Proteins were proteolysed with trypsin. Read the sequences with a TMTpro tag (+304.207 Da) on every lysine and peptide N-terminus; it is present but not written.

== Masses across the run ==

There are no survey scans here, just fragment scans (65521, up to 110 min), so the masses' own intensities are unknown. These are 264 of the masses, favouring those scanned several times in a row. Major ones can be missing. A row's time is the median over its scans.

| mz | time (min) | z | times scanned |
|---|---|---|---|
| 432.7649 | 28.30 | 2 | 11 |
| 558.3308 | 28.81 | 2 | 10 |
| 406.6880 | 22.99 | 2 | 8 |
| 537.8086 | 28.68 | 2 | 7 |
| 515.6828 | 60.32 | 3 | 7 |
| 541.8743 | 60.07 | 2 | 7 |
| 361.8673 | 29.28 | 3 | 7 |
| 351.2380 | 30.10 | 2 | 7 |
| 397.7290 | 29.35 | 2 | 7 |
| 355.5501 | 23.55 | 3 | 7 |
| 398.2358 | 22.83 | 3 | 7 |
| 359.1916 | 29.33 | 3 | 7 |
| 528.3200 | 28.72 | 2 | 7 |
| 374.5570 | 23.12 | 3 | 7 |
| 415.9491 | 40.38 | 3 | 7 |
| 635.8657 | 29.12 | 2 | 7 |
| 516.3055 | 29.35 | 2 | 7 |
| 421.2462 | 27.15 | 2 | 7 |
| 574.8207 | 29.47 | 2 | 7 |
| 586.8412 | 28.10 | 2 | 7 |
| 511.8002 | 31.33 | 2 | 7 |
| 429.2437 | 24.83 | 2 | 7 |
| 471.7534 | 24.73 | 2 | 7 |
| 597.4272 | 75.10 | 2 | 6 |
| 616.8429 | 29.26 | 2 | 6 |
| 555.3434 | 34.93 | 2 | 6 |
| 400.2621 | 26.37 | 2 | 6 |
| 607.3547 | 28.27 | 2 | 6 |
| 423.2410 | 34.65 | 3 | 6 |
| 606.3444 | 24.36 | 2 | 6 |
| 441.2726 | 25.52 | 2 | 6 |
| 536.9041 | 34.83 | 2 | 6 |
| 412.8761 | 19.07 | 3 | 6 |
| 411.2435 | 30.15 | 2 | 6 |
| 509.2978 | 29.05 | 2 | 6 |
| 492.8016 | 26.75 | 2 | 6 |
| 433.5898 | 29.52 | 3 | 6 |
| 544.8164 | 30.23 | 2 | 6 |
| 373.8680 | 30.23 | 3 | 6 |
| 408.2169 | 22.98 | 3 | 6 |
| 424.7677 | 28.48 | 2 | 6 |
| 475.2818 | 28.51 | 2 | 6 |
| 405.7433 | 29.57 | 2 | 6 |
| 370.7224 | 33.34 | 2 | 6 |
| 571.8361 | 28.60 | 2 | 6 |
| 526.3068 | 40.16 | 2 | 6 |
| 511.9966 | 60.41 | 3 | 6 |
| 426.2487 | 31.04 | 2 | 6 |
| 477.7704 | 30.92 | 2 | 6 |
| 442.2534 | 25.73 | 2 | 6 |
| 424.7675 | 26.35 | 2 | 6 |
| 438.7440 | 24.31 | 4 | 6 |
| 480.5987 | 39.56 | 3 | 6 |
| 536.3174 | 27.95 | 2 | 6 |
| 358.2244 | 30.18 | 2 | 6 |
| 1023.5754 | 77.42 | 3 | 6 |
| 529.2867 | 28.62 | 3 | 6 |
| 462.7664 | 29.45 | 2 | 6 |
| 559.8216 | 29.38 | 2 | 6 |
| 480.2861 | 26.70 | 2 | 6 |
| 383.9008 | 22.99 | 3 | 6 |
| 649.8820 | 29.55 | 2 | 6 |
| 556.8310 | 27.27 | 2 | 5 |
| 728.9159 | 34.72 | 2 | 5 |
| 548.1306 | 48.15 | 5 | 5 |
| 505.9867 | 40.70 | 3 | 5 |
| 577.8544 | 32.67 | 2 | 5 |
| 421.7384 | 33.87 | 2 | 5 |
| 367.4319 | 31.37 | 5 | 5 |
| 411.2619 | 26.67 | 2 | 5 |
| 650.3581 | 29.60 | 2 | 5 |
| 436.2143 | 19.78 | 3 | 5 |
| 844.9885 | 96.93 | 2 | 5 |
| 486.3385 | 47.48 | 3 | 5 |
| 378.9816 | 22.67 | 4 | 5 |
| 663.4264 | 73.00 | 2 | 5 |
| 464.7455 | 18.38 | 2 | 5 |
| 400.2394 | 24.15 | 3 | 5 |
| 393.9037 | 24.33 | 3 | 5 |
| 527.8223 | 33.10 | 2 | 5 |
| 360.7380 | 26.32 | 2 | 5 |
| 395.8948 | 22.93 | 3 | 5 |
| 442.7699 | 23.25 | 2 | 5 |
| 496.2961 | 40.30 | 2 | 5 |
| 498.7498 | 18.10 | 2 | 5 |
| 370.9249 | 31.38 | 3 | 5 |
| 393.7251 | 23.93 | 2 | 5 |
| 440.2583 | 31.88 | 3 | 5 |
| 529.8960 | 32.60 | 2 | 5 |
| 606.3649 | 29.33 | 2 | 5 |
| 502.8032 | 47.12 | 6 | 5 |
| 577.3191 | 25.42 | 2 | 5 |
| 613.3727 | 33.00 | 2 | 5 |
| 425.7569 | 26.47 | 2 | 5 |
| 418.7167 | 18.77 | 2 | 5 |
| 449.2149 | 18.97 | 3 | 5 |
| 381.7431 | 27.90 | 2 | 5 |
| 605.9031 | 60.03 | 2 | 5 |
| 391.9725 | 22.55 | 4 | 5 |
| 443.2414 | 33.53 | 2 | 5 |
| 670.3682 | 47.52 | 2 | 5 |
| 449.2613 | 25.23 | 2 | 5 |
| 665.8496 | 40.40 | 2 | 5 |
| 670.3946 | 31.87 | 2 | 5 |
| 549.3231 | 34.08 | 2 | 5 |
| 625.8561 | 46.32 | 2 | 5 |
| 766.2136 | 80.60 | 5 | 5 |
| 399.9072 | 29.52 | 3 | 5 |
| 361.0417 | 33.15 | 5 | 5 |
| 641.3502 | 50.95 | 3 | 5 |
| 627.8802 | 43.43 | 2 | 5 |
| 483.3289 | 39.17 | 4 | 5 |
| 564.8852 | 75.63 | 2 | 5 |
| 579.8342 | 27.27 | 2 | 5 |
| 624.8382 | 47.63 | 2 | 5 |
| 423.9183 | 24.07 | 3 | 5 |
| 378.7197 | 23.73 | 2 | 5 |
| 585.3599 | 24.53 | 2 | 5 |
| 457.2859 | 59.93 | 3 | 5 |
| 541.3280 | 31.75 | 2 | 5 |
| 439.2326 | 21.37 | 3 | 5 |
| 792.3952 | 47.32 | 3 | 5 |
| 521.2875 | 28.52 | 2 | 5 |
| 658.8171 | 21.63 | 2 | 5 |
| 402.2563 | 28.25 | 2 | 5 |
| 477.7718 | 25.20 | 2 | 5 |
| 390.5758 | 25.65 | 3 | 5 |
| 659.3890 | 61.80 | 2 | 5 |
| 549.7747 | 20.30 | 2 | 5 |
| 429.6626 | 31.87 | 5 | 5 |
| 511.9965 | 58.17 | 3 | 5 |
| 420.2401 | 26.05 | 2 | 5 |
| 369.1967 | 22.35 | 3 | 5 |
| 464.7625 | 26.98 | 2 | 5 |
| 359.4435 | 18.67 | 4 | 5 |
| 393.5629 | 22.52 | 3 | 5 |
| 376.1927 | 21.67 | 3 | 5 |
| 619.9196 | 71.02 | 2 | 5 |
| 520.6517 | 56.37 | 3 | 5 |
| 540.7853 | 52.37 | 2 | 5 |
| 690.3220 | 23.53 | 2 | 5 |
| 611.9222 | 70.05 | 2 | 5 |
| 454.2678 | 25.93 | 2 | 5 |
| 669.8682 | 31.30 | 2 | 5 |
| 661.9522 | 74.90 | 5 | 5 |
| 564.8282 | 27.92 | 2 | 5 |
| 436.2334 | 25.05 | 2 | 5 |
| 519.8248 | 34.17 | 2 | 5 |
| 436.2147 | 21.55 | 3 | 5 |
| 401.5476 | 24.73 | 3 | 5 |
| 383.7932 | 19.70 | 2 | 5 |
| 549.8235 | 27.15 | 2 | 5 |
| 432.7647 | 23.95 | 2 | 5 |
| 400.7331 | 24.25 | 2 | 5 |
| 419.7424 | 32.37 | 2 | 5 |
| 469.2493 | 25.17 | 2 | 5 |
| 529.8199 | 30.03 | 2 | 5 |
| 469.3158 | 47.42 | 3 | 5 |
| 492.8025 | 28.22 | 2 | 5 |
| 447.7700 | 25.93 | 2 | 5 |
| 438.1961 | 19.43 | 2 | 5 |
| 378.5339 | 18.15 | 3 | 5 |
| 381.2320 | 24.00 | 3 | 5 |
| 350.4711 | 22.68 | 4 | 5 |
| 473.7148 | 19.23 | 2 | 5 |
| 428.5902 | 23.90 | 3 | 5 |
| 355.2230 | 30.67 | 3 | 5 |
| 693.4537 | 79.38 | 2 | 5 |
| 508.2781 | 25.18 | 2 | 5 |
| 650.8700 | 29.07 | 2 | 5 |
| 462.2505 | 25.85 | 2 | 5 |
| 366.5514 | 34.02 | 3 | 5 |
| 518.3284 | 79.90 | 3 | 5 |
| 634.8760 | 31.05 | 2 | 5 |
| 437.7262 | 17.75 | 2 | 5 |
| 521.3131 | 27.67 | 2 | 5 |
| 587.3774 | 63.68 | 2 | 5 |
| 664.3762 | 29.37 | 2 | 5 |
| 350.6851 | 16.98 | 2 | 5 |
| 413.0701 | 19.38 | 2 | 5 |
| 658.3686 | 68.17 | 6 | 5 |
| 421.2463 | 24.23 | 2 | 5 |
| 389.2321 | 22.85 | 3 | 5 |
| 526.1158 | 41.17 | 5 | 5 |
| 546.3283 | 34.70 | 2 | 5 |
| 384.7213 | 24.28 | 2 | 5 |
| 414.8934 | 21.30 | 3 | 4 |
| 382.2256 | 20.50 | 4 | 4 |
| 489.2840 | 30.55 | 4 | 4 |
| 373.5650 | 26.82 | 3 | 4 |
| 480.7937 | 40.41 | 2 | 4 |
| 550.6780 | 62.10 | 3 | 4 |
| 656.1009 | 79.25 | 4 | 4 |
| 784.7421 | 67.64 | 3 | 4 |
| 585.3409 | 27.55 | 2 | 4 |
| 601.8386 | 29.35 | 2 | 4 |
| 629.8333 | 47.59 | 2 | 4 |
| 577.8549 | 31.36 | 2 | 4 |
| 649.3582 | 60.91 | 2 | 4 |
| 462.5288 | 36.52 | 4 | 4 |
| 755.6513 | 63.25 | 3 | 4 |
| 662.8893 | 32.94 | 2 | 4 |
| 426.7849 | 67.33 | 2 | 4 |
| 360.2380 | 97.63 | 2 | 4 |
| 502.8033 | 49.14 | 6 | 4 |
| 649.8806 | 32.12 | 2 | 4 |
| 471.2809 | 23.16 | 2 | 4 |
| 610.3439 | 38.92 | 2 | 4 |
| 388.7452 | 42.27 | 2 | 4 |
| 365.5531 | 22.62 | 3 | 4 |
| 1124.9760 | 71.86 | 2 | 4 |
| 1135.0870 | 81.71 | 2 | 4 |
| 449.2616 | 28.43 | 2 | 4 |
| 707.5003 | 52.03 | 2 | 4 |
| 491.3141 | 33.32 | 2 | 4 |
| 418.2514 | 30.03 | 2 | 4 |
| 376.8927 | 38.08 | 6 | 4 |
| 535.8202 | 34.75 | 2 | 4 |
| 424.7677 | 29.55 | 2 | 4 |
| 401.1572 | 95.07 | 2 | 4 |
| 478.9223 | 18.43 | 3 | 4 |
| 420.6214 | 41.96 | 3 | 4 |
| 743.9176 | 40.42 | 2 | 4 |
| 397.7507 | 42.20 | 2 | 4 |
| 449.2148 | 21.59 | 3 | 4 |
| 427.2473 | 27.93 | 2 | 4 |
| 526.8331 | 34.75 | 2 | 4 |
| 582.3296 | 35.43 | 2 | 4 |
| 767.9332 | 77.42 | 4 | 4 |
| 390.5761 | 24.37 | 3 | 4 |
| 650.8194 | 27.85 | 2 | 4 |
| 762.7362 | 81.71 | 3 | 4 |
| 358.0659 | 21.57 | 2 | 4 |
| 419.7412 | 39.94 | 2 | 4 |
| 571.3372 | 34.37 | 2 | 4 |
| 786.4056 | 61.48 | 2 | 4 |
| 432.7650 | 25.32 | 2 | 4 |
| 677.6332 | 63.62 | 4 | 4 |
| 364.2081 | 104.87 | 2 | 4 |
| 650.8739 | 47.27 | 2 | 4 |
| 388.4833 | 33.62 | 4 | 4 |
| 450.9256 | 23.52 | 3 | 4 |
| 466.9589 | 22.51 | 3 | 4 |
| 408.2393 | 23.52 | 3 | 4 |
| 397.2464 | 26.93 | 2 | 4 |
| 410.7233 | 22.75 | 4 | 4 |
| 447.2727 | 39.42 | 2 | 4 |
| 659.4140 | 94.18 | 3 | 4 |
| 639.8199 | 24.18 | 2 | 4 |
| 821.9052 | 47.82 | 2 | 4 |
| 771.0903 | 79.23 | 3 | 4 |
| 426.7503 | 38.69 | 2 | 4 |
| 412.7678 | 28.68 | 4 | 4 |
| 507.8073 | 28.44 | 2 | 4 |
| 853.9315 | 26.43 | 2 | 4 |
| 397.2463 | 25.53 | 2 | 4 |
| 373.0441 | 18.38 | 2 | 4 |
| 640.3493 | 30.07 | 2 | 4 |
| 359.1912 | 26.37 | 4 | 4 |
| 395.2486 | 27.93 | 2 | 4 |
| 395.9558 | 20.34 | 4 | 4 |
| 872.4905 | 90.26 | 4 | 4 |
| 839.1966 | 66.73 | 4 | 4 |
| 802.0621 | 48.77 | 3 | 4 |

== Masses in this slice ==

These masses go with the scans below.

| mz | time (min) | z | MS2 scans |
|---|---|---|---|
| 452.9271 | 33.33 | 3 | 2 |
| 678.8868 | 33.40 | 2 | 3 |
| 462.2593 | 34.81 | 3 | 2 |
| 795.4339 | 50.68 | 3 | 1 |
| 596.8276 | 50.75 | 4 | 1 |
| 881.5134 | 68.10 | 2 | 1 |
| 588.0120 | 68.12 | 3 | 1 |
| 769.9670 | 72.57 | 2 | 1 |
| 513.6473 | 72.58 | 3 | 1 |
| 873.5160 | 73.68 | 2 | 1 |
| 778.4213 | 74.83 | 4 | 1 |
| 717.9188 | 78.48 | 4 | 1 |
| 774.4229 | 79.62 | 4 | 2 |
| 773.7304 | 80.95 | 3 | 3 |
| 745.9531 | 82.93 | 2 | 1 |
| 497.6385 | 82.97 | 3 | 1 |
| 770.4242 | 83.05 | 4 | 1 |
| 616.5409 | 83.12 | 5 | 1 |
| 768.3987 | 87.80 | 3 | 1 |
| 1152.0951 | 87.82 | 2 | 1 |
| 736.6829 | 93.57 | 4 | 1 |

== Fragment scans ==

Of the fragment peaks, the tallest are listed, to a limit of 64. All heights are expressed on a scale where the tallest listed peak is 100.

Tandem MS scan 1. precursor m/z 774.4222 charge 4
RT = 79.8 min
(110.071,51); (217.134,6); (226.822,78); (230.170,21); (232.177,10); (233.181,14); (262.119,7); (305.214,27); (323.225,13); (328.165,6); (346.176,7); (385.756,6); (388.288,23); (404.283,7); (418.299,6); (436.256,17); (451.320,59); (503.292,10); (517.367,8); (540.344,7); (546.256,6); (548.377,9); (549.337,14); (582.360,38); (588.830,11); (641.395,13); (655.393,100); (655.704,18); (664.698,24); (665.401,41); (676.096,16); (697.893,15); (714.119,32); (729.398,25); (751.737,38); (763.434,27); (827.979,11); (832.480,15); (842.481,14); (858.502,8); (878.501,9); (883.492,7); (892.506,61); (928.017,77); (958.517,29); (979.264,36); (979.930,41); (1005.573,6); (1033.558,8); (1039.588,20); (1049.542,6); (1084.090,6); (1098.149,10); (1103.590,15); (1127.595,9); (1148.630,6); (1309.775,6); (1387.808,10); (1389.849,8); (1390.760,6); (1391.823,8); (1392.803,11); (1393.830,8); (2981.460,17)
Peak annotations: [(451.320, "y1"), (582.360, "y2"), (729.398, "y3"), (842.481, "y4"), (1103.590, "y6"), (436.256, "b1"), (549.337, "b2"), (763.434, "b4"), (1309.775, "b6"), (655.393, "b6++"), (827.979, "b9++"), (892.506, "b10++"), (928.017, "b11++"), (664.698, "b12+++"), (751.737, "b14+++"), (665.401, "y3-CH4SO"), (1039.588, "y6-CH4SO"), (883.492, "b10-H2O++"), (262.119, "internal-FN"), (328.165, "internal-PFT-H2O"), (346.176, "internal-PFT"), (546.256, "internal-PFTEA"), (110.071, "immonium H"), (305.214, "whole tag")]
Hits:
#1 MLVDNKPFTEAHFNLM(ox)MK, probability 98%

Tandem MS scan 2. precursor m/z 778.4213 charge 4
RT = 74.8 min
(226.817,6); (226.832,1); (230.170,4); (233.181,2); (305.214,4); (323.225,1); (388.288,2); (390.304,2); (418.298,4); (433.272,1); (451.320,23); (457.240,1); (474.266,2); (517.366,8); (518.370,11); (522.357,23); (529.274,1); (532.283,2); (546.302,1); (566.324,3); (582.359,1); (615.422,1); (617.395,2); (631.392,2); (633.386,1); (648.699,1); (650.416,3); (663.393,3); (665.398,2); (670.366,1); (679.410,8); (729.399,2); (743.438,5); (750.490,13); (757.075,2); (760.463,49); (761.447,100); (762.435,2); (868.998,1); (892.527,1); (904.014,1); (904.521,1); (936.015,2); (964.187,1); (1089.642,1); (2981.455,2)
Against scan 1, this peptide measures about 16.00 Da heavier. Recurring here: that scan's y1, y2 and y3. Moved by the same mass, divided by the ion's charge: that scan's b6++ to 663.393, b11++ to 936.015, b14+++ to 757.075.
Peak annotations: [(451.320, "y1"), (582.359, "y2"), (729.399, "y3"), (663.393, "b6++"), (936.015, "b11++"), (757.075, "b14+++"), (665.398, "y3-CH4SO"), (892.527, "y5-CH4SO"), (305.214, "whole tag")]
Hits:
#1 M(ox)LVDNKPFTEAHFNLM(ox)MK, probability 85%

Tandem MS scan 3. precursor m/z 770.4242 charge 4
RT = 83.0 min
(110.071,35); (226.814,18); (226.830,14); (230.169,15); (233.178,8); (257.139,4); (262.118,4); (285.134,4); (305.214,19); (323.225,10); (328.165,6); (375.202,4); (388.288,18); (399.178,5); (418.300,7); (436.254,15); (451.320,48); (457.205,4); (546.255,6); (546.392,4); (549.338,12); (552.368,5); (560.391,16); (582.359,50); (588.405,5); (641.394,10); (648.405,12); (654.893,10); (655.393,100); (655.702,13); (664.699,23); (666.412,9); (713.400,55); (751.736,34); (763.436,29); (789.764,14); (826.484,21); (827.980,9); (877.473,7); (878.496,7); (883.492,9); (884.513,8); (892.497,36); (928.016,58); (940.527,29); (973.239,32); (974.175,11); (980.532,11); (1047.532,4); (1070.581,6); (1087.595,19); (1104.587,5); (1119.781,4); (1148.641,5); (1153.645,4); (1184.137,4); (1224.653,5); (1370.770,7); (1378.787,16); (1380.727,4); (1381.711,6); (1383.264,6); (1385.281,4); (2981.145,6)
Against scan 1, this peptide measures about 15.99 Da lighter. Shared peaks include scan 1's b6++, b9++, b10++, b11++, b12+++, b14+++, y1 and y2. Moved by the same mass: scan 1's y3 to 713.400, y4 to 826.484, y6 to 1087.595.
Peak annotations: [(451.320, "y1"), (582.359, "y2"), (713.400, "y3"), (826.484, "y4"), (940.527, "y5"), (1087.595, "y6"), (1224.653, "y7"), (436.254, "b1"), (549.338, "b2"), (648.405, "b3"), (763.436, "b4"), (877.473, "b5"), (655.393, "b6++"), (827.980, "b9++"), (892.497, "b10++"), (928.016, "b11++"), (664.699, "b12+++"), (751.736, "b14+++"), (883.492, "b10-H2O++"), (257.139, "internal-HF-CO"), (262.118, "internal-FN"), (285.134, "internal-HF"), (375.202, "internal-FNL"), (399.178, "internal-HFN"), (546.255, "internal-PFTEA"), (110.071, "immonium H"), (305.214, "whole tag")]
Hits:
#1 MLVDNKPFTEAHFNLMMK, probability 99%

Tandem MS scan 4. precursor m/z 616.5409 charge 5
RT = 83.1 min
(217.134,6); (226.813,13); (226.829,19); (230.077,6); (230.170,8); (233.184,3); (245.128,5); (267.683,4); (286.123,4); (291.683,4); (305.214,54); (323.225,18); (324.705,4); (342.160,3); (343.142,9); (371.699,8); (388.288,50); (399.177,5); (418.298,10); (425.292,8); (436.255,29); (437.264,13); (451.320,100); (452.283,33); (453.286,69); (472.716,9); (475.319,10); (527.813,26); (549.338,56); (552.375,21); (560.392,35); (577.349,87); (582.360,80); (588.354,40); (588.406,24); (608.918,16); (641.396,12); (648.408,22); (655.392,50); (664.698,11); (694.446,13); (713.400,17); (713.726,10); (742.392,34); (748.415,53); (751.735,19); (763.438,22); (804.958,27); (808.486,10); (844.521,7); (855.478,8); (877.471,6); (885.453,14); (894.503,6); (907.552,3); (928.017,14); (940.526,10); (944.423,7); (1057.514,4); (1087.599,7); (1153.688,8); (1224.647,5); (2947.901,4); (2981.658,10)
Same neutral mass as scan 3, in a different charge state and at about the same time. The peaks in common include that scan's b12+++, b14+++, y1, y2, y3, y5, y6 and y7.
Peak annotations: [(451.320, "y1"), (582.360, "y2"), (291.683, "y2++"), (713.400, "y3"), (940.526, "y5"), (1087.599, "y6"), (1224.647, "y7"), (885.453, "y12++"), (436.255, "b1"), (549.338, "b2"), (648.408, "b3"), (763.438, "b4"), (877.471, "b5"), (655.392, "b6++"), (928.017, "b11++"), (664.698, "b12+++"), (713.726, "b13+++"), (751.735, "b14+++"), (399.177, "internal-HFN"), (305.214, "whole tag")]
Hits:
#1 MLVDNKPFTEAHFNLMMK, probability 99%

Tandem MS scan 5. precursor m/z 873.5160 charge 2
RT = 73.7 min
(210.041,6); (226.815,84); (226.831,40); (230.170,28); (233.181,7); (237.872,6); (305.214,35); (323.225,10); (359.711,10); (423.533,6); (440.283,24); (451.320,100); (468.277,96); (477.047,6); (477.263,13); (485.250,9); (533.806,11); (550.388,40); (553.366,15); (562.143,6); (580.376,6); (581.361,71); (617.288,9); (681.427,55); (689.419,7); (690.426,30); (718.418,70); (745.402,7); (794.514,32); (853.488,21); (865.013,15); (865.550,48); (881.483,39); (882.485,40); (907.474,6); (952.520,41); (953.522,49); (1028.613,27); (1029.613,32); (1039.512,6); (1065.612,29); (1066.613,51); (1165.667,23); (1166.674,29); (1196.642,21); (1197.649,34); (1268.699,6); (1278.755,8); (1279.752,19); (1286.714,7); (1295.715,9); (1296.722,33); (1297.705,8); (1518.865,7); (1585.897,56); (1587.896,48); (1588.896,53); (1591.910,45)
Peak annotations: [(451.320, "y1"), (550.388, "y2"), (681.427, "y3"), (794.514, "y4"), (865.550, "y5"), (1028.613, "y6"), (1165.667, "y7"), (1278.755, "y8"), (468.277, "b1"), (581.361, "b2"), (718.418, "b3"), (881.483, "b4"), (952.520, "b5"), (1065.612, "b6"), (1196.642, "b7"), (1295.715, "b8"), (440.283, "a1"), (553.366, "a2"), (690.426, "a3"), (853.488, "a4"), (485.250, "internal-LHYA"), (305.214, "whole tag"), (882.485, "b4 isotope"), (953.522, "b5 isotope"), (1029.613, "y6 isotope"), (1166.674, "y7 isotope")]
Hits:
#1 YLHYALMVK, probability 99%

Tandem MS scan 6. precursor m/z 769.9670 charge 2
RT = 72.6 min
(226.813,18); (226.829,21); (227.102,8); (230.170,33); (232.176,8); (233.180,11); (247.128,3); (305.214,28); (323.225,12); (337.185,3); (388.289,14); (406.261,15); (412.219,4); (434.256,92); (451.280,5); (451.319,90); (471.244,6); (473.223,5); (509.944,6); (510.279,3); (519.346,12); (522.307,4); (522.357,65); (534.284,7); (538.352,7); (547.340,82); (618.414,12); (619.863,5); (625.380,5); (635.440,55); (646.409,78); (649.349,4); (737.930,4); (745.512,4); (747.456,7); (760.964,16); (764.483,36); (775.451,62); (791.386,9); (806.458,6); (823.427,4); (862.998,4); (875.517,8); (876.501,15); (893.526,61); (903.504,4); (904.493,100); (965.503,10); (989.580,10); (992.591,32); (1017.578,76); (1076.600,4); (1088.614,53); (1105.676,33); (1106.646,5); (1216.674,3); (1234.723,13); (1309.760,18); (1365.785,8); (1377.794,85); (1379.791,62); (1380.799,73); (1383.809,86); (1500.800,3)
Peak annotations: [(451.319, "y1"), (522.357, "y2"), (635.440, "y3"), (764.483, "y4"), (893.526, "y5"), (992.591, "y6"), (1105.676, "y7"), (434.256, "b1"), (547.340, "b2"), (646.409, "b3"), (775.451, "b4"), (904.493, "b5"), (1017.578, "b6"), (1088.614, "b7"), (747.456, "y4-NH3"), (875.517, "y5-H2O"), (876.501, "y5-NH3"), (406.261, "a1"), (519.346, "a2"), (618.414, "a3"), (989.580, "a6"), (760.964, "precursor-H2O++"), (471.244, "internal-LVEE"), (305.214, "whole tag")]
Hits:
#1 ELVEELAK, probability 99%

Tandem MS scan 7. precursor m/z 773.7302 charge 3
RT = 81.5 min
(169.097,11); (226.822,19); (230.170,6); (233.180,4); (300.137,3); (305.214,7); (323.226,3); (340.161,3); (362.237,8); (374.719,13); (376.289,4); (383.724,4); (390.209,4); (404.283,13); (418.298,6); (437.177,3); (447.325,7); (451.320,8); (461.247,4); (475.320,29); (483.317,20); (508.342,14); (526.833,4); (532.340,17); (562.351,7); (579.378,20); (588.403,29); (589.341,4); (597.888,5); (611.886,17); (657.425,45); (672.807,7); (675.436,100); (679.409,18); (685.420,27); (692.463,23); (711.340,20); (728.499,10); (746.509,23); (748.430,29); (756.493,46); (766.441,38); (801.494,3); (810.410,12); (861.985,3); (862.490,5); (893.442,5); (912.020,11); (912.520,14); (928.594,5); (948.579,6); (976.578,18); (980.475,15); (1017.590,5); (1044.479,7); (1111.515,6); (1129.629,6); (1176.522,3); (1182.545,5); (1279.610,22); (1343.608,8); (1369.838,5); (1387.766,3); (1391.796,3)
Peak annotations: [(390.209, "y4"), (461.247, "y5"), (711.340, "y7"), (810.410, "y8"), (1044.479, "y10"), (1343.608, "y13"), (404.283, "b1"), (475.320, "b2"), (532.340, "b3"), (679.409, "b4"), (766.441, "b5"), (976.578, "b7"), (893.442, "y9-CH4SO"), (980.475, "y10-CH4SO"), (1111.515, "y11-CH4SO"), (1279.610, "y13-CH4SO"), (748.430, "b5-H2O"), (376.289, "a1"), (447.325, "a2"), (948.579, "a7"), (300.137, "internal-PAM"), (305.214, "whole tag")]
Hits:
#1 VAGFSPIPAMSM(ox)VSYASGAR, probability 95%
#2 VAGFSPIPAM(ox)SMVSYASGAR, probability 5%

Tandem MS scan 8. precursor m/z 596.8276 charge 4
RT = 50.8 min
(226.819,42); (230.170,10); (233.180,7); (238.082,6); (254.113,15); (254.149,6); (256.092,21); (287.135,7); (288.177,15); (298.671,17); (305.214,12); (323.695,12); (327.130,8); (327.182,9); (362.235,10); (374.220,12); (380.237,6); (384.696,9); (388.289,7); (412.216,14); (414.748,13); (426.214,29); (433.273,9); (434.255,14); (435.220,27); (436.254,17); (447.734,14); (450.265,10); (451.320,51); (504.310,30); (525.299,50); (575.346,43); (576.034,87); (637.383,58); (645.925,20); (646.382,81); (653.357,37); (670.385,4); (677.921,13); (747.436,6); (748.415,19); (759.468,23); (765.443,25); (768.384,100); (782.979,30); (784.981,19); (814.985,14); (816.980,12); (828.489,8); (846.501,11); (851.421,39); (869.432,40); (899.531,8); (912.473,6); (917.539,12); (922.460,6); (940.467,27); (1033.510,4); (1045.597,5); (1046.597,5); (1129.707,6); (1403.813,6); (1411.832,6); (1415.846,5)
Peak annotations: [(451.320, "y1"), (637.383, "y3"), (765.443, "y4"), (433.273, "b1"), (504.310, "b2"), (575.346, "b3"), (646.382, "b4"), (759.468, "b5"), (846.501, "b6"), (917.539, "b7"), (1045.597, "b8"), (747.436, "y4-H2O"), (748.415, "y4-NH3"), (374.220, "y4-H2O++"), (828.489, "b6-H2O"), (899.531, "b7-H2O"), (287.135, "internal-SAQ"), (305.214, "whole tag"), (1046.597, "b8 isotope")]
Hits:
#1 QAAALSAQSSETAVQGEK, probability 99%

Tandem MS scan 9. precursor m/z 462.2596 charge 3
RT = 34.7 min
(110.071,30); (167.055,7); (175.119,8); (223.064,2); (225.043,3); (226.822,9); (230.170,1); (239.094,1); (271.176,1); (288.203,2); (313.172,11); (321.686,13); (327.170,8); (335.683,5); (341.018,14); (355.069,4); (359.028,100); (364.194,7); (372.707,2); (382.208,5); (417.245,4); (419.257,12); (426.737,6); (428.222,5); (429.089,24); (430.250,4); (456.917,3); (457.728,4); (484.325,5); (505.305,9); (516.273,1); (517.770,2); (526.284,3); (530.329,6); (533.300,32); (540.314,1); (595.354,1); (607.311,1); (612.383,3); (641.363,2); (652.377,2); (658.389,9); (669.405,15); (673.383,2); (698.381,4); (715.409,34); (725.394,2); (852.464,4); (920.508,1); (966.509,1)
Peak annotations: [(175.119, "y1"), (288.203, "y2"), (417.245, "y3"), (530.329, "y4"), (658.389, "y5"), (715.409, "y6"), (852.464, "y7"), (426.737, "y7++"), (966.509, "y8"), (419.257, "b1"), (533.300, "b2"), (335.683, "b3++"), (364.194, "b4++"), (428.222, "b5++"), (271.176, "y2-NH3"), (641.363, "y5-NH3"), (698.381, "y6-NH3"), (516.273, "b2-NH3"), (327.170, "b3-NH3++"), (505.305, "a2"), (110.071, "immonium H")]
Hits:
#1 NNHGQIT(fo)IR, probability 90%

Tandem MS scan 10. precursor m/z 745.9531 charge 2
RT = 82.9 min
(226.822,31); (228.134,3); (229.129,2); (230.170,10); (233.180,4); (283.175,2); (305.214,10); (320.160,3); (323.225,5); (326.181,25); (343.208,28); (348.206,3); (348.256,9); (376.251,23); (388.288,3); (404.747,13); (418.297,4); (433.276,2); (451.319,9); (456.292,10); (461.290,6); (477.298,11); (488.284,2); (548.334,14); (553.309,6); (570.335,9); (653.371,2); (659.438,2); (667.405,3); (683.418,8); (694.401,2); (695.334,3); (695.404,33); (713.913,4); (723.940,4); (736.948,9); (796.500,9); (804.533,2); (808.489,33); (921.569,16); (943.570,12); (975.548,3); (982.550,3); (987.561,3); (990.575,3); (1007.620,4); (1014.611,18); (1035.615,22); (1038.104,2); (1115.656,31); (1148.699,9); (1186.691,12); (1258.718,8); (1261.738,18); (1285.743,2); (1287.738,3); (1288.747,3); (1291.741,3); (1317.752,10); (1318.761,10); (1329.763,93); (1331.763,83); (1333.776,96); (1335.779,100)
Peak annotations: [(343.208, "y3"), (456.292, "y4"), (570.335, "y5"), (683.418, "y6"), (796.500, "y7"), (943.570, "y8"), (1014.611, "y9"), (1115.656, "y10"), (376.251, "b1"), (477.298, "b2"), (548.334, "b3"), (695.404, "b4"), (808.489, "b5"), (921.569, "b6"), (1035.615, "b7"), (1148.699, "b8"), (229.129, "y2-NH3"), (326.181, "y3-NH3"), (553.309, "y5-NH3"), (348.256, "a1"), (667.405, "a4"), (1007.620, "a7"), (736.948, "precursor-H2O++"), (320.160, "internal-TAF"), (488.284, "internal-FLLN"), (305.214, "whole tag")]
Hits:
#1 ATAFLLNIPAR, probability 99%

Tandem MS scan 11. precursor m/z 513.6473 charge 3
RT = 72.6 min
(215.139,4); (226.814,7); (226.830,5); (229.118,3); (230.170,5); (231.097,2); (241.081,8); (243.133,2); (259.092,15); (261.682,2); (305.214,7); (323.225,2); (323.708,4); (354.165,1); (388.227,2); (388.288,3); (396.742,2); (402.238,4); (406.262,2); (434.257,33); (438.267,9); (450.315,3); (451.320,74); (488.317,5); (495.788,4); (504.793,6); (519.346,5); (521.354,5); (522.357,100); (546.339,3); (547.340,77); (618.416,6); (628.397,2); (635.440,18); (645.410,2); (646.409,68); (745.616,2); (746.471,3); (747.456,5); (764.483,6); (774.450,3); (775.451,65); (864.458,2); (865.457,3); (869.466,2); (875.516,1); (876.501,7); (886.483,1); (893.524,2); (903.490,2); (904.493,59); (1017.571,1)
The same neutral mass as scan 6, at another charge and at about the same time. Recurring here: that scan's b4, b5, b6, y1, y2, y3, y4 and y5.
Peak annotations: [(451.320, "y1"), (522.357, "y2"), (261.682, "y2++"), (635.440, "y3"), (764.483, "y4"), (893.524, "y5"), (434.257, "b1"), (547.340, "b2"), (646.409, "b3"), (775.451, "b4"), (904.493, "b5"), (1017.571, "b6"), (746.471, "y4-H2O"), (747.456, "y4-NH3"), (875.516, "y5-H2O"), (876.501, "y5-NH3"), (628.397, "b3-H2O"), (886.483, "b5-H2O"), (406.262, "a1"), (519.346, "a2"), (618.416, "a3"), (215.139, "internal-EL-CO"), (229.118, "internal-VE"), (231.097, "internal-EE-CO"), (241.081, "internal-EE-H2O"), (243.133, "internal-EL"), (259.092, "internal-EE"), (305.214, "whole tag")]
Hits:
#1 ELVEELAK, probability 99%

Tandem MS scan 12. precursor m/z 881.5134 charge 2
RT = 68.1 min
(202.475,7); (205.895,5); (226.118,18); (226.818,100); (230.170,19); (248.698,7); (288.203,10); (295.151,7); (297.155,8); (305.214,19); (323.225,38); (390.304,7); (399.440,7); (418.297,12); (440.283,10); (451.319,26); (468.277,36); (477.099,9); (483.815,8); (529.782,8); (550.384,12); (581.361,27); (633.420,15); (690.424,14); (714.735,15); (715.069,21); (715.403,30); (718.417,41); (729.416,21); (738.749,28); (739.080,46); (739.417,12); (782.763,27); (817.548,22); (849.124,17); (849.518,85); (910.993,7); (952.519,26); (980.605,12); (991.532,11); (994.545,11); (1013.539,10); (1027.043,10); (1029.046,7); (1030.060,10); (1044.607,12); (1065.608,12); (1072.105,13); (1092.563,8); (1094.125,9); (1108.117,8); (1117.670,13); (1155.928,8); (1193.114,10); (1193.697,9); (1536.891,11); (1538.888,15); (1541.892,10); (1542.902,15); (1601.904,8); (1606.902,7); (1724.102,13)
Relative to scan 5, this peptide measures about 15.99 Da heavier. Shared peaks include scan 5's b1, b2, b3, b5, b6, y1 and y2. Moved by the same mass: scan 5's y6 to 1044.607.
Peak annotations: [(451.319, "y1"), (550.384, "y2"), (1044.607, "y6"), (468.277, "b1"), (581.361, "b2"), (718.417, "b3"), (952.519, "b5"), (1065.608, "b6"), (633.420, "y3-CH4SO"), (817.548, "y5-CH4SO"), (980.605, "y6-CH4SO"), (1117.670, "y7-CH4SO"), (440.283, "a1"), (690.424, "a3"), (849.518, "precursor-CH4SO++"), (305.214, "whole tag")]
Hits:
#1 YLHYALM(ox)VK, probability 99%

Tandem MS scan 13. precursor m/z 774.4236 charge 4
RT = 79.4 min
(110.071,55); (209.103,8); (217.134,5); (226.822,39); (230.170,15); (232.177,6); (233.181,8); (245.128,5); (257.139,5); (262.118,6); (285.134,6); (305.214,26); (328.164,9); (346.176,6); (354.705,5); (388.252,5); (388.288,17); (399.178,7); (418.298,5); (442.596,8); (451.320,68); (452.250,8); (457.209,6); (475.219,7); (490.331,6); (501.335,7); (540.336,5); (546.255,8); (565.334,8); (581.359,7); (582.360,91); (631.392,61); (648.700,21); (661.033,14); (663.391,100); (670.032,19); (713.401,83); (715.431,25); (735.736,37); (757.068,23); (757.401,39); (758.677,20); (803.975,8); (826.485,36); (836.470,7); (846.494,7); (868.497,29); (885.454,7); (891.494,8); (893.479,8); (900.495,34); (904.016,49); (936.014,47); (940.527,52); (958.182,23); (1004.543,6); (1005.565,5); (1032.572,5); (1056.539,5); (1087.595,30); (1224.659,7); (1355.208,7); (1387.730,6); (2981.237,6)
Compared with scan 2, this peptide measures about 15.99 Da lighter. The peaks in common include that scan's b6++, b11++, b14+++, y1 and y2. Shifted by that mass: scan 2's y3 to 713.401.
Peak annotations: [(451.320, "y1"), (582.360, "y2"), (713.401, "y3"), (826.485, "y4"), (940.527, "y5"), (1087.595, "y6"), (1224.659, "y7"), (885.454, "y12++"), (452.250, "b1"), (565.334, "b2"), (893.479, "b5"), (663.391, "b6++"), (900.495, "b10++"), (936.014, "b11++"), (1004.543, "b12++"), (670.032, "b12+++"), (757.068, "b14+++"), (501.335, "b2-CH4SO"), (715.431, "b4-CH4SO"), (891.494, "b10-H2O++"), (209.103, "internal-AH"), (217.134, "internal-PF-CO"), (245.128, "internal-PF"), (257.139, "internal-HF-CO"), (262.118, "internal-FN"), (285.134, "internal-HF"), (328.164, "internal-PFT-H2O"), (346.176, "internal-PFT"), (399.178, "internal-HFN"), (475.219, "internal-PFTE"), (546.255, "internal-PFTEA"), (110.071, "immonium H"), (305.214, "whole tag"), (757.401, "b14+++ isotope")]
Hits:
#1 M(ox)LVDNKPFTEAHFNLMMK, probability 99%

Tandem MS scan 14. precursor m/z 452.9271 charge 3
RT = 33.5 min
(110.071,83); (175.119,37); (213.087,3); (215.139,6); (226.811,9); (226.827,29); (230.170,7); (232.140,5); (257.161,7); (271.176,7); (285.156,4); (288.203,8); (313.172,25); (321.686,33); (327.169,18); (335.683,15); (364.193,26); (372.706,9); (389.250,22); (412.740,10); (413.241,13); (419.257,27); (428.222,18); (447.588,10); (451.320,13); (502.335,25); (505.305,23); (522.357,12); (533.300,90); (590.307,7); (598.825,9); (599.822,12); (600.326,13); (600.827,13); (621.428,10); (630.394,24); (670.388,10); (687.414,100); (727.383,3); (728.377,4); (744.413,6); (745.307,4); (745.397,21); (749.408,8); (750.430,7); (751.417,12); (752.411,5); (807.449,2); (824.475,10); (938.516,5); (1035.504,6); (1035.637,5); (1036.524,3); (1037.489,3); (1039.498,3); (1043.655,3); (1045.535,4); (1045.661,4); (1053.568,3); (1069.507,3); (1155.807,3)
Relative to scan 9, this peptide measures about 28.00 Da lighter. The peaks in common include scan 9's b1, b2, b3++, b4++, b5++, y1 and y2. Moved by the same mass: that scan's y3 to 389.250, y4 to 502.335, y5 to 630.394, y6 to 687.414, y7 to 824.475.
Peak annotations: [(175.119, "y1"), (288.203, "y2"), (389.250, "y3"), (502.335, "y4"), (630.394, "y5"), (687.414, "y6"), (824.475, "y7"), (412.740, "y7++"), (938.516, "y8"), (419.257, "b1"), (533.300, "b2"), (335.683, "b3++"), (727.383, "b4"), (364.193, "b4++"), (428.222, "b5++"), (271.176, "y2-NH3"), (670.388, "y6-NH3"), (807.449, "y7-NH3"), (327.169, "b3-NH3++"), (505.305, "a2"), (215.139, "internal-IT"), (110.071, "immonium H")]
Hits:
#1 NNHGQITIR, probability 99%

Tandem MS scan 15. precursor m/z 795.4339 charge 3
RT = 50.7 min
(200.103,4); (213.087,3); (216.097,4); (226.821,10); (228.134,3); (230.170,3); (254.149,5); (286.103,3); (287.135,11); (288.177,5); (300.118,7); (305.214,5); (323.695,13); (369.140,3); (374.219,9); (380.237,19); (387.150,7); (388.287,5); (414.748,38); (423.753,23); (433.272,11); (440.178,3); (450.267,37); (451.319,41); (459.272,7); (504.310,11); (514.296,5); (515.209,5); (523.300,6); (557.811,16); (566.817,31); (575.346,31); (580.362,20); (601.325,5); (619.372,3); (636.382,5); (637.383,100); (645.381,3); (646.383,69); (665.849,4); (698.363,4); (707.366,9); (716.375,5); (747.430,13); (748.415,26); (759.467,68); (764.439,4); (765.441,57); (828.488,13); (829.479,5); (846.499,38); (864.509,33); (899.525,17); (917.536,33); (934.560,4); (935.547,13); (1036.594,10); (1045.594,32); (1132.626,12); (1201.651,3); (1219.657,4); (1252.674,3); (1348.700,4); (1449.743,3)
Same neutral mass as scan 8, in a different charge state and at about the same time. Shared peaks include that scan's b4, b5, b6, b7, b8, y1, y3 and y4.
Peak annotations: [(451.319, "y1"), (580.362, "y2"), (637.383, "y3"), (765.441, "y4"), (864.509, "y5"), (935.547, "y6"), (1036.594, "y7"), (1252.674, "y9"), (433.272, "b1"), (504.310, "b2"), (575.346, "b3"), (646.383, "b4"), (759.467, "b5"), (846.499, "b6"), (917.536, "b7"), (1045.594, "b8"), (1132.626, "b9"), (1219.657, "b10"), (1348.700, "b11"), (1449.743, "b12"), (619.372, "y3-H2O"), (747.430, "y4-H2O"), (748.415, "y4-NH3"), (374.219, "y4-H2O++"), (423.753, "y5-H2O++"), (459.272, "y6-H2O++"), (828.488, "b6-H2O"), (829.479, "b6-NH3"), (899.525, "b7-H2O"), (1201.651, "b10-H2O"), (200.103, "internal-AQ"), (216.097, "internal-QS"), (228.134, "internal-VQ"), (287.135, "internal-SAQ"), (305.214, "whole tag")]
Hits:
#1 QAAALSAQSSETAVQGEK, probability 99%

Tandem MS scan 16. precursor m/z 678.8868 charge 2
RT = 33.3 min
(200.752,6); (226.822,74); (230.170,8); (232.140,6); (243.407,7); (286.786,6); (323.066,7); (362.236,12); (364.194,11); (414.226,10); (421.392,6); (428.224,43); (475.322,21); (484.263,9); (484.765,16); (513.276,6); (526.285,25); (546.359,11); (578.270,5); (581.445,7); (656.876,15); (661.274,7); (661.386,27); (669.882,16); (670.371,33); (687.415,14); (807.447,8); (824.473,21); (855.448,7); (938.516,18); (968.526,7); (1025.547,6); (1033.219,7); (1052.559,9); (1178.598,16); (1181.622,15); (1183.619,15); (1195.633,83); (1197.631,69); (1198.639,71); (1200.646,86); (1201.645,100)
The same neutral mass as scan 14, at another charge and at about the same time. Recurring here: scan 14's b4++, b5++, y6, y7 and y8.
Peak annotations: [(687.415, "y6"), (824.473, "y7"), (938.516, "y8"), (364.194, "b4++"), (855.448, "b5"), (428.224, "b5++"), (968.526, "b6"), (484.765, "b6++"), (807.447, "y7-NH3"), (526.285, "b7-H2O++"), (669.882, "precursor-H2O++")]
Hits:
#1 NNHGQITIR, probability 99%

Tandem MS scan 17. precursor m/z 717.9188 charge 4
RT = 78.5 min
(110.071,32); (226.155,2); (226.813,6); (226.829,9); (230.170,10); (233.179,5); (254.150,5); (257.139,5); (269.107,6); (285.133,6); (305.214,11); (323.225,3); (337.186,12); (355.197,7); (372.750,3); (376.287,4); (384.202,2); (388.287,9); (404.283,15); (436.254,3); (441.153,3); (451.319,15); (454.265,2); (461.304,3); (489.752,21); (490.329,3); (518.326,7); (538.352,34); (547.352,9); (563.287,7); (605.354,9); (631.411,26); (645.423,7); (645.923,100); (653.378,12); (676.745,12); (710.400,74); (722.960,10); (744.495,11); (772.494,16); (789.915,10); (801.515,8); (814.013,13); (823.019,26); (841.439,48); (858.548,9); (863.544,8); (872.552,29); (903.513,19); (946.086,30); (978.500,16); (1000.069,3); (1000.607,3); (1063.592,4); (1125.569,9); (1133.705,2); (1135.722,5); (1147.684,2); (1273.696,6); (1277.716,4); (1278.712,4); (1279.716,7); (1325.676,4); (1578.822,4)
Peak annotations: [(451.319, "y1"), (538.352, "y2"), (653.378, "y3"), (710.400, "y4"), (841.439, "y5"), (978.500, "y6"), (489.752, "y6++"), (1125.569, "y7"), (563.287, "y7++"), (1325.676, "y9"), (1578.822, "y12"), (789.915, "y12++"), (404.283, "b1"), (461.304, "b2"), (518.326, "b3"), (631.411, "b4"), (744.495, "b5"), (801.515, "b6"), (645.923, "b8++"), (722.960, "b10++"), (772.494, "b11++"), (823.019, "b12++"), (872.552, "b13++"), (946.086, "b14++"), (676.745, "b15+++"), (814.013, "b12-H2O++"), (863.544, "b13-H2O++"), (376.287, "a1"), (490.329, "a3"), (254.150, "internal-PGV"), (257.139, "internal-FH-CO"), (269.107, "internal-HM"), (285.133, "internal-FH"), (355.197, "internal-PGVT"), (384.202, "internal-VFH"), (441.153, "internal-HMGD"), (454.265, "internal-PGVTV"), (547.352, "internal-GGK"), (110.071, "immonium H"), (305.214, "whole tag")]
Hits:
#1 VGGLLGGKPGVTVFHMGDSK, probability 99%

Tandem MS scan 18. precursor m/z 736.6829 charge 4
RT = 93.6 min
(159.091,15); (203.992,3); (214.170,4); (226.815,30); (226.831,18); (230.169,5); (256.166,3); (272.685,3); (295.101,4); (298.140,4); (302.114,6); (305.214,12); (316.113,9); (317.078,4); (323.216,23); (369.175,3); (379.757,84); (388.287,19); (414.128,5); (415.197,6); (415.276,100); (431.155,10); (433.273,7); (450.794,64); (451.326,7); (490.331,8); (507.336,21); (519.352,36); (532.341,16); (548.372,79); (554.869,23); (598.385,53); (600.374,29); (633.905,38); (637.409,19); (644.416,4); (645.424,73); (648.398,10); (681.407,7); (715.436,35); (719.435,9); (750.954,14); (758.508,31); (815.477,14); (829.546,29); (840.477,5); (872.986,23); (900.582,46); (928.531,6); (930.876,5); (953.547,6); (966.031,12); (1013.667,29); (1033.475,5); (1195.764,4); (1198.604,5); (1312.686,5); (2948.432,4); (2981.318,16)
Peak annotations: [(548.372, "y2"), (519.352, "y4++"), (554.869, "y5++"), (1195.764, "y6"), (598.385, "y6++"), (633.905, "y7++"), (715.436, "y8++"), (750.954, "y9++"), (815.477, "y10++"), (872.986, "y11++"), (966.031, "y12++"), (433.273, "b2"), (532.341, "b3"), (645.424, "b4"), (758.508, "b5"), (829.546, "b6"), (900.582, "b7"), (1013.667, "b8"), (256.166, "internal-LAA"), (302.114, "internal-WD"), (316.113, "internal-DEA"), (415.197, "internal-LWD"), (431.155, "internal-WDE"), (490.331, "internal-GK"), (648.398, "internal-SAGK"), (159.091, "immonium W"), (305.214, "whole tag")]
Hits:
#1 GAVLLAALWDEAYASAGKPK, probability 99%

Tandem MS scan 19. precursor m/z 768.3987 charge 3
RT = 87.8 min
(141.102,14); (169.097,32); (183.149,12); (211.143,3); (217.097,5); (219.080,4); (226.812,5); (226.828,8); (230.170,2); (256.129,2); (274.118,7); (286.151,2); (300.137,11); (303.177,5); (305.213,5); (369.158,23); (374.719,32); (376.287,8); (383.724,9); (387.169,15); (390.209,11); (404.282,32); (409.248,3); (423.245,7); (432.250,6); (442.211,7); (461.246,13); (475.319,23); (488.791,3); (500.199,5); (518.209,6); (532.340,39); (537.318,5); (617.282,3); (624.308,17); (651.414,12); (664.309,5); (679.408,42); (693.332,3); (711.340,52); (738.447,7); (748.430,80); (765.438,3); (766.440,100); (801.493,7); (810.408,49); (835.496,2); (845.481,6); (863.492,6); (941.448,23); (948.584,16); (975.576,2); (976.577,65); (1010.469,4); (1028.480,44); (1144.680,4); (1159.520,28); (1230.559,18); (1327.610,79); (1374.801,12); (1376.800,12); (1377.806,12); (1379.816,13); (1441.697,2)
Compared with scan 7, this peptide measures about 15.99 Da lighter. The peaks in common include that scan's b3, b4, b5, b7, y4, y5, y7 and y8. Shifted by that mass: scan 7's y10 to 1028.480, y13 to 1327.610.
Peak annotations: [(303.177, "y3"), (390.209, "y4"), (461.246, "y5"), (624.308, "y6"), (711.340, "y7"), (810.408, "y8"), (941.448, "y9"), (1028.480, "y10"), (1159.520, "y11"), (1230.559, "y12"), (1327.610, "y13"), (664.309, "y13++"), (404.282, "b1"), (475.319, "b2"), (532.340, "b3"), (679.408, "b4"), (766.440, "b5"), (863.492, "b6"), (976.577, "b7"), (286.151, "y3-NH3"), (693.332, "y7-H2O"), (1010.469, "y10-H2O"), (748.430, "b5-H2O"), (845.481, "b6-H2O"), (376.287, "a1"), (651.414, "a4"), (738.447, "a5"), (835.496, "a6"), (948.584, "a7"), (141.102, "internal-PA-CO"), (169.097, "internal-PA"), (183.149, "internal-PI-CO"), (211.143, "internal-PI"), (219.080, "internal-MS"), (300.137, "internal-PAM"), (387.169, "internal-PAMS"), (518.209, "internal-PAMSM"), (305.213, "whole tag")]
Hits:
#1 VAGFSPIPAMSMVSYASGAR, probability 99%

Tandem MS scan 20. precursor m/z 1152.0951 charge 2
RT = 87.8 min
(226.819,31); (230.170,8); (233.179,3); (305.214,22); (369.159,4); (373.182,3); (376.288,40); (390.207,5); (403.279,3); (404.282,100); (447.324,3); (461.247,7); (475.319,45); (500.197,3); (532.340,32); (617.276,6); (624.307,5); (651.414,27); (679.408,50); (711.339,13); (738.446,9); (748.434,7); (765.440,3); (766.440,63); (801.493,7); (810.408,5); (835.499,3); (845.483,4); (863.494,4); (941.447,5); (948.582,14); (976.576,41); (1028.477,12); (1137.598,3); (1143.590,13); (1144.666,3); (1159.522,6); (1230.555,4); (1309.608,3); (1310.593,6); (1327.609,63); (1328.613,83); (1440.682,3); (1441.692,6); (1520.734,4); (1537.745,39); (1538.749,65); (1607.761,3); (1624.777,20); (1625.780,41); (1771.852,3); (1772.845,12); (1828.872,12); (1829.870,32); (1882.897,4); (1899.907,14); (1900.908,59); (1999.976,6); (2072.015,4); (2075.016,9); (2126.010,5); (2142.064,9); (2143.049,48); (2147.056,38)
The same neutral mass as scan 19, in a different charge state and at about the same time. The peaks in common include that scan's y6, y7, y8, y9, y10, y11, y12 and y13.
Peak annotations: [(390.207, "y4"), (461.247, "y5"), (624.307, "y6"), (711.339, "y7"), (810.408, "y8"), (941.447, "y9"), (1028.477, "y10"), (1159.522, "y11"), (1230.555, "y12"), (1327.609, "y13"), (1440.682, "y14"), (1537.745, "y15"), (1624.777, "y16"), (1771.852, "y17"), (1828.872, "y18"), (1899.907, "y19"), (404.282, "b1"), (475.319, "b2"), (532.340, "b3"), (679.408, "b4"), (766.440, "b5"), (863.494, "b6"), (976.576, "b7"), (1144.666, "b9"), (373.182, "y4-NH3"), (1309.608, "y13-H2O"), (1310.593, "y13-NH3"), (1520.734, "y15-NH3"), (1607.761, "y16-NH3"), (748.434, "b5-H2O"), (845.483, "b6-H2O"), (376.288, "a1"), (447.324, "a2"), (651.414, "a4"), (738.446, "a5"), (835.499, "a6"), (948.582, "a7"), (1143.590, "precursor-NH3++"), (617.276, "internal-PAMSMV"), (305.214, "whole tag"), (1328.613, "y13 isotope"), (1538.749, "y15 isotope")]
Hits:
#1 VAGFSPIPAMSMVSYASGAR, probability 99%

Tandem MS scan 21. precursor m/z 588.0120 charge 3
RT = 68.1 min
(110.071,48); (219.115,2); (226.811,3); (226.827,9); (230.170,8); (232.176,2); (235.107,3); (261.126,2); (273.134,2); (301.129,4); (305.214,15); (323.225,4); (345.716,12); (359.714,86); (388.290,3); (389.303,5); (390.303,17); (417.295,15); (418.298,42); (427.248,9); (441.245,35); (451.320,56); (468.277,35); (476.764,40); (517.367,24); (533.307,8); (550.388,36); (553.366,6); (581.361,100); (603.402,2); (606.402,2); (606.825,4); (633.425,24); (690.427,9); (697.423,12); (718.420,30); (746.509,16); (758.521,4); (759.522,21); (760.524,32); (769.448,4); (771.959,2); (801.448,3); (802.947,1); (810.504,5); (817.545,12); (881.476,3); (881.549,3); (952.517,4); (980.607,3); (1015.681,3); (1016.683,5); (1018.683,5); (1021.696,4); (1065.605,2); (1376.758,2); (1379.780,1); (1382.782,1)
The same neutral mass as scan 12, in a different charge state and at about the same time. Shared peaks include scan 12's b1, b2, b3, b5, b6, y1 and y2.
Peak annotations: [(451.320, "y1"), (550.388, "y2"), (697.423, "y3"), (810.504, "y4"), (881.549, "y5"), (468.277, "b1"), (581.361, "b2"), (718.420, "b3"), (359.714, "b3++"), (881.476, "b4"), (441.245, "b4++"), (952.517, "b5"), (476.764, "b5++"), (1065.605, "b6"), (533.307, "b6++"), (606.825, "b7++"), (633.425, "y3-CH4SO"), (746.509, "y4-CH4SO"), (817.545, "y5-CH4SO"), (980.607, "y6-CH4SO"), (553.366, "a2"), (690.427, "a3"), (235.107, "internal-YA"), (261.126, "internal-LM(ox)"), (273.134, "internal-HY-CO"), (301.129, "internal-HY"), (110.071, "immonium H"), (305.214, "whole tag")]
Hits:
#1 YLHYALM(ox)VK, probability 99%

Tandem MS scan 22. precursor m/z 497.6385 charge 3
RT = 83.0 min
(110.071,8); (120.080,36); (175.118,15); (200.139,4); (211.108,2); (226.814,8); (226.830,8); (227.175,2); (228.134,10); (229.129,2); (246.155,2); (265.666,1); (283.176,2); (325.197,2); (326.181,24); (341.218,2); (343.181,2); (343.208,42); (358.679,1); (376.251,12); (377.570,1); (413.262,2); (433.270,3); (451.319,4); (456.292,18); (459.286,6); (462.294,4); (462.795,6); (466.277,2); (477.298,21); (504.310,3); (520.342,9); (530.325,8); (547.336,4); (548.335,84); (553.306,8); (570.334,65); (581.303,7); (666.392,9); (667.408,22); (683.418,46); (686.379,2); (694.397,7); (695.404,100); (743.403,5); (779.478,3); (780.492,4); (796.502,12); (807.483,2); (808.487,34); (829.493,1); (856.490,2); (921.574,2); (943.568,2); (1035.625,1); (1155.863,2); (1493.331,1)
The same neutral mass as scan 10, in a different charge state and at about the same time. The peaks in common include scan 10's b5, b6, y3, y4, y5, y6, y7 and y8.
Peak annotations: [(175.118, "y1"), (246.155, "y2"), (343.208, "y3"), (456.292, "y4"), (570.334, "y5"), (683.418, "y6"), (796.502, "y7"), (943.568, "y8"), (376.251, "b1"), (477.298, "b2"), (548.335, "b3"), (695.404, "b4"), (808.487, "b5"), (921.574, "b6"), (229.129, "y2-NH3"), (325.197, "y3-H2O"), (326.181, "y3-NH3"), (553.306, "y5-NH3"), (666.392, "y6-NH3"), (779.478, "y7-NH3"), (459.286, "b2-H2O"), (530.325, "b3-H2O"), (520.342, "a3"), (667.408, "a4"), (780.492, "a5"), (200.139, "internal-LN-CO"), (227.175, "internal-LL"), (228.134, "internal-LN"), (341.218, "internal-LLN"), (120.080, "immonium F")]
Hits:
#1 ATAFLLNIPAR, probability 99%

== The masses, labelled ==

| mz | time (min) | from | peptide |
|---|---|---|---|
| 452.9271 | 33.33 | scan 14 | NNHGQITIR |
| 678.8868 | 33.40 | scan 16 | NNHGQITIR |
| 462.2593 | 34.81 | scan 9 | NNHGQIT(fo)IR |
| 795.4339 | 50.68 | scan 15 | QAAALSAQSSETAVQGEK |
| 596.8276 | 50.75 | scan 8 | QAAALSAQSSETAVQGEK |
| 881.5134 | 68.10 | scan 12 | YLHYALM(ox)VK |
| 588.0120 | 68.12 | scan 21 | YLHYALM(ox)VK |
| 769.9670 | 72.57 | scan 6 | ELVEELAK |
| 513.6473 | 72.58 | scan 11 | ELVEELAK |
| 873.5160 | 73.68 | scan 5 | YLHYALMVK |
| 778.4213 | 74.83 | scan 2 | M(ox)LVDNKPFTEAHFNLM(ox)MK |
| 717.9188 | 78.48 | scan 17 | VGGLLGGKPGVTVFHMGDSK |
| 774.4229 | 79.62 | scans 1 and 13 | M(ox)LVDNKPFTEAHFNLMMK |
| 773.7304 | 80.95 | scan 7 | VAGFSPIPAMSM(ox)VSYASGAR (site uncertain) |
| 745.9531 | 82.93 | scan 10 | ATAFLLNIPAR |
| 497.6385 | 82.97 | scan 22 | ATAFLLNIPAR |
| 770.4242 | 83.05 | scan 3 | MLVDNKPFTEAHFNLMMK |
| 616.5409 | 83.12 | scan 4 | MLVDNKPFTEAHFNLMMK |
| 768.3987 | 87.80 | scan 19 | VAGFSPIPAMSMVSYASGAR |
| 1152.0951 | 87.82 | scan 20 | VAGFSPIPAMSMVSYASGAR |
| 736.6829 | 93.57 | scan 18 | GAVLLAALWDEAYASAGKPK |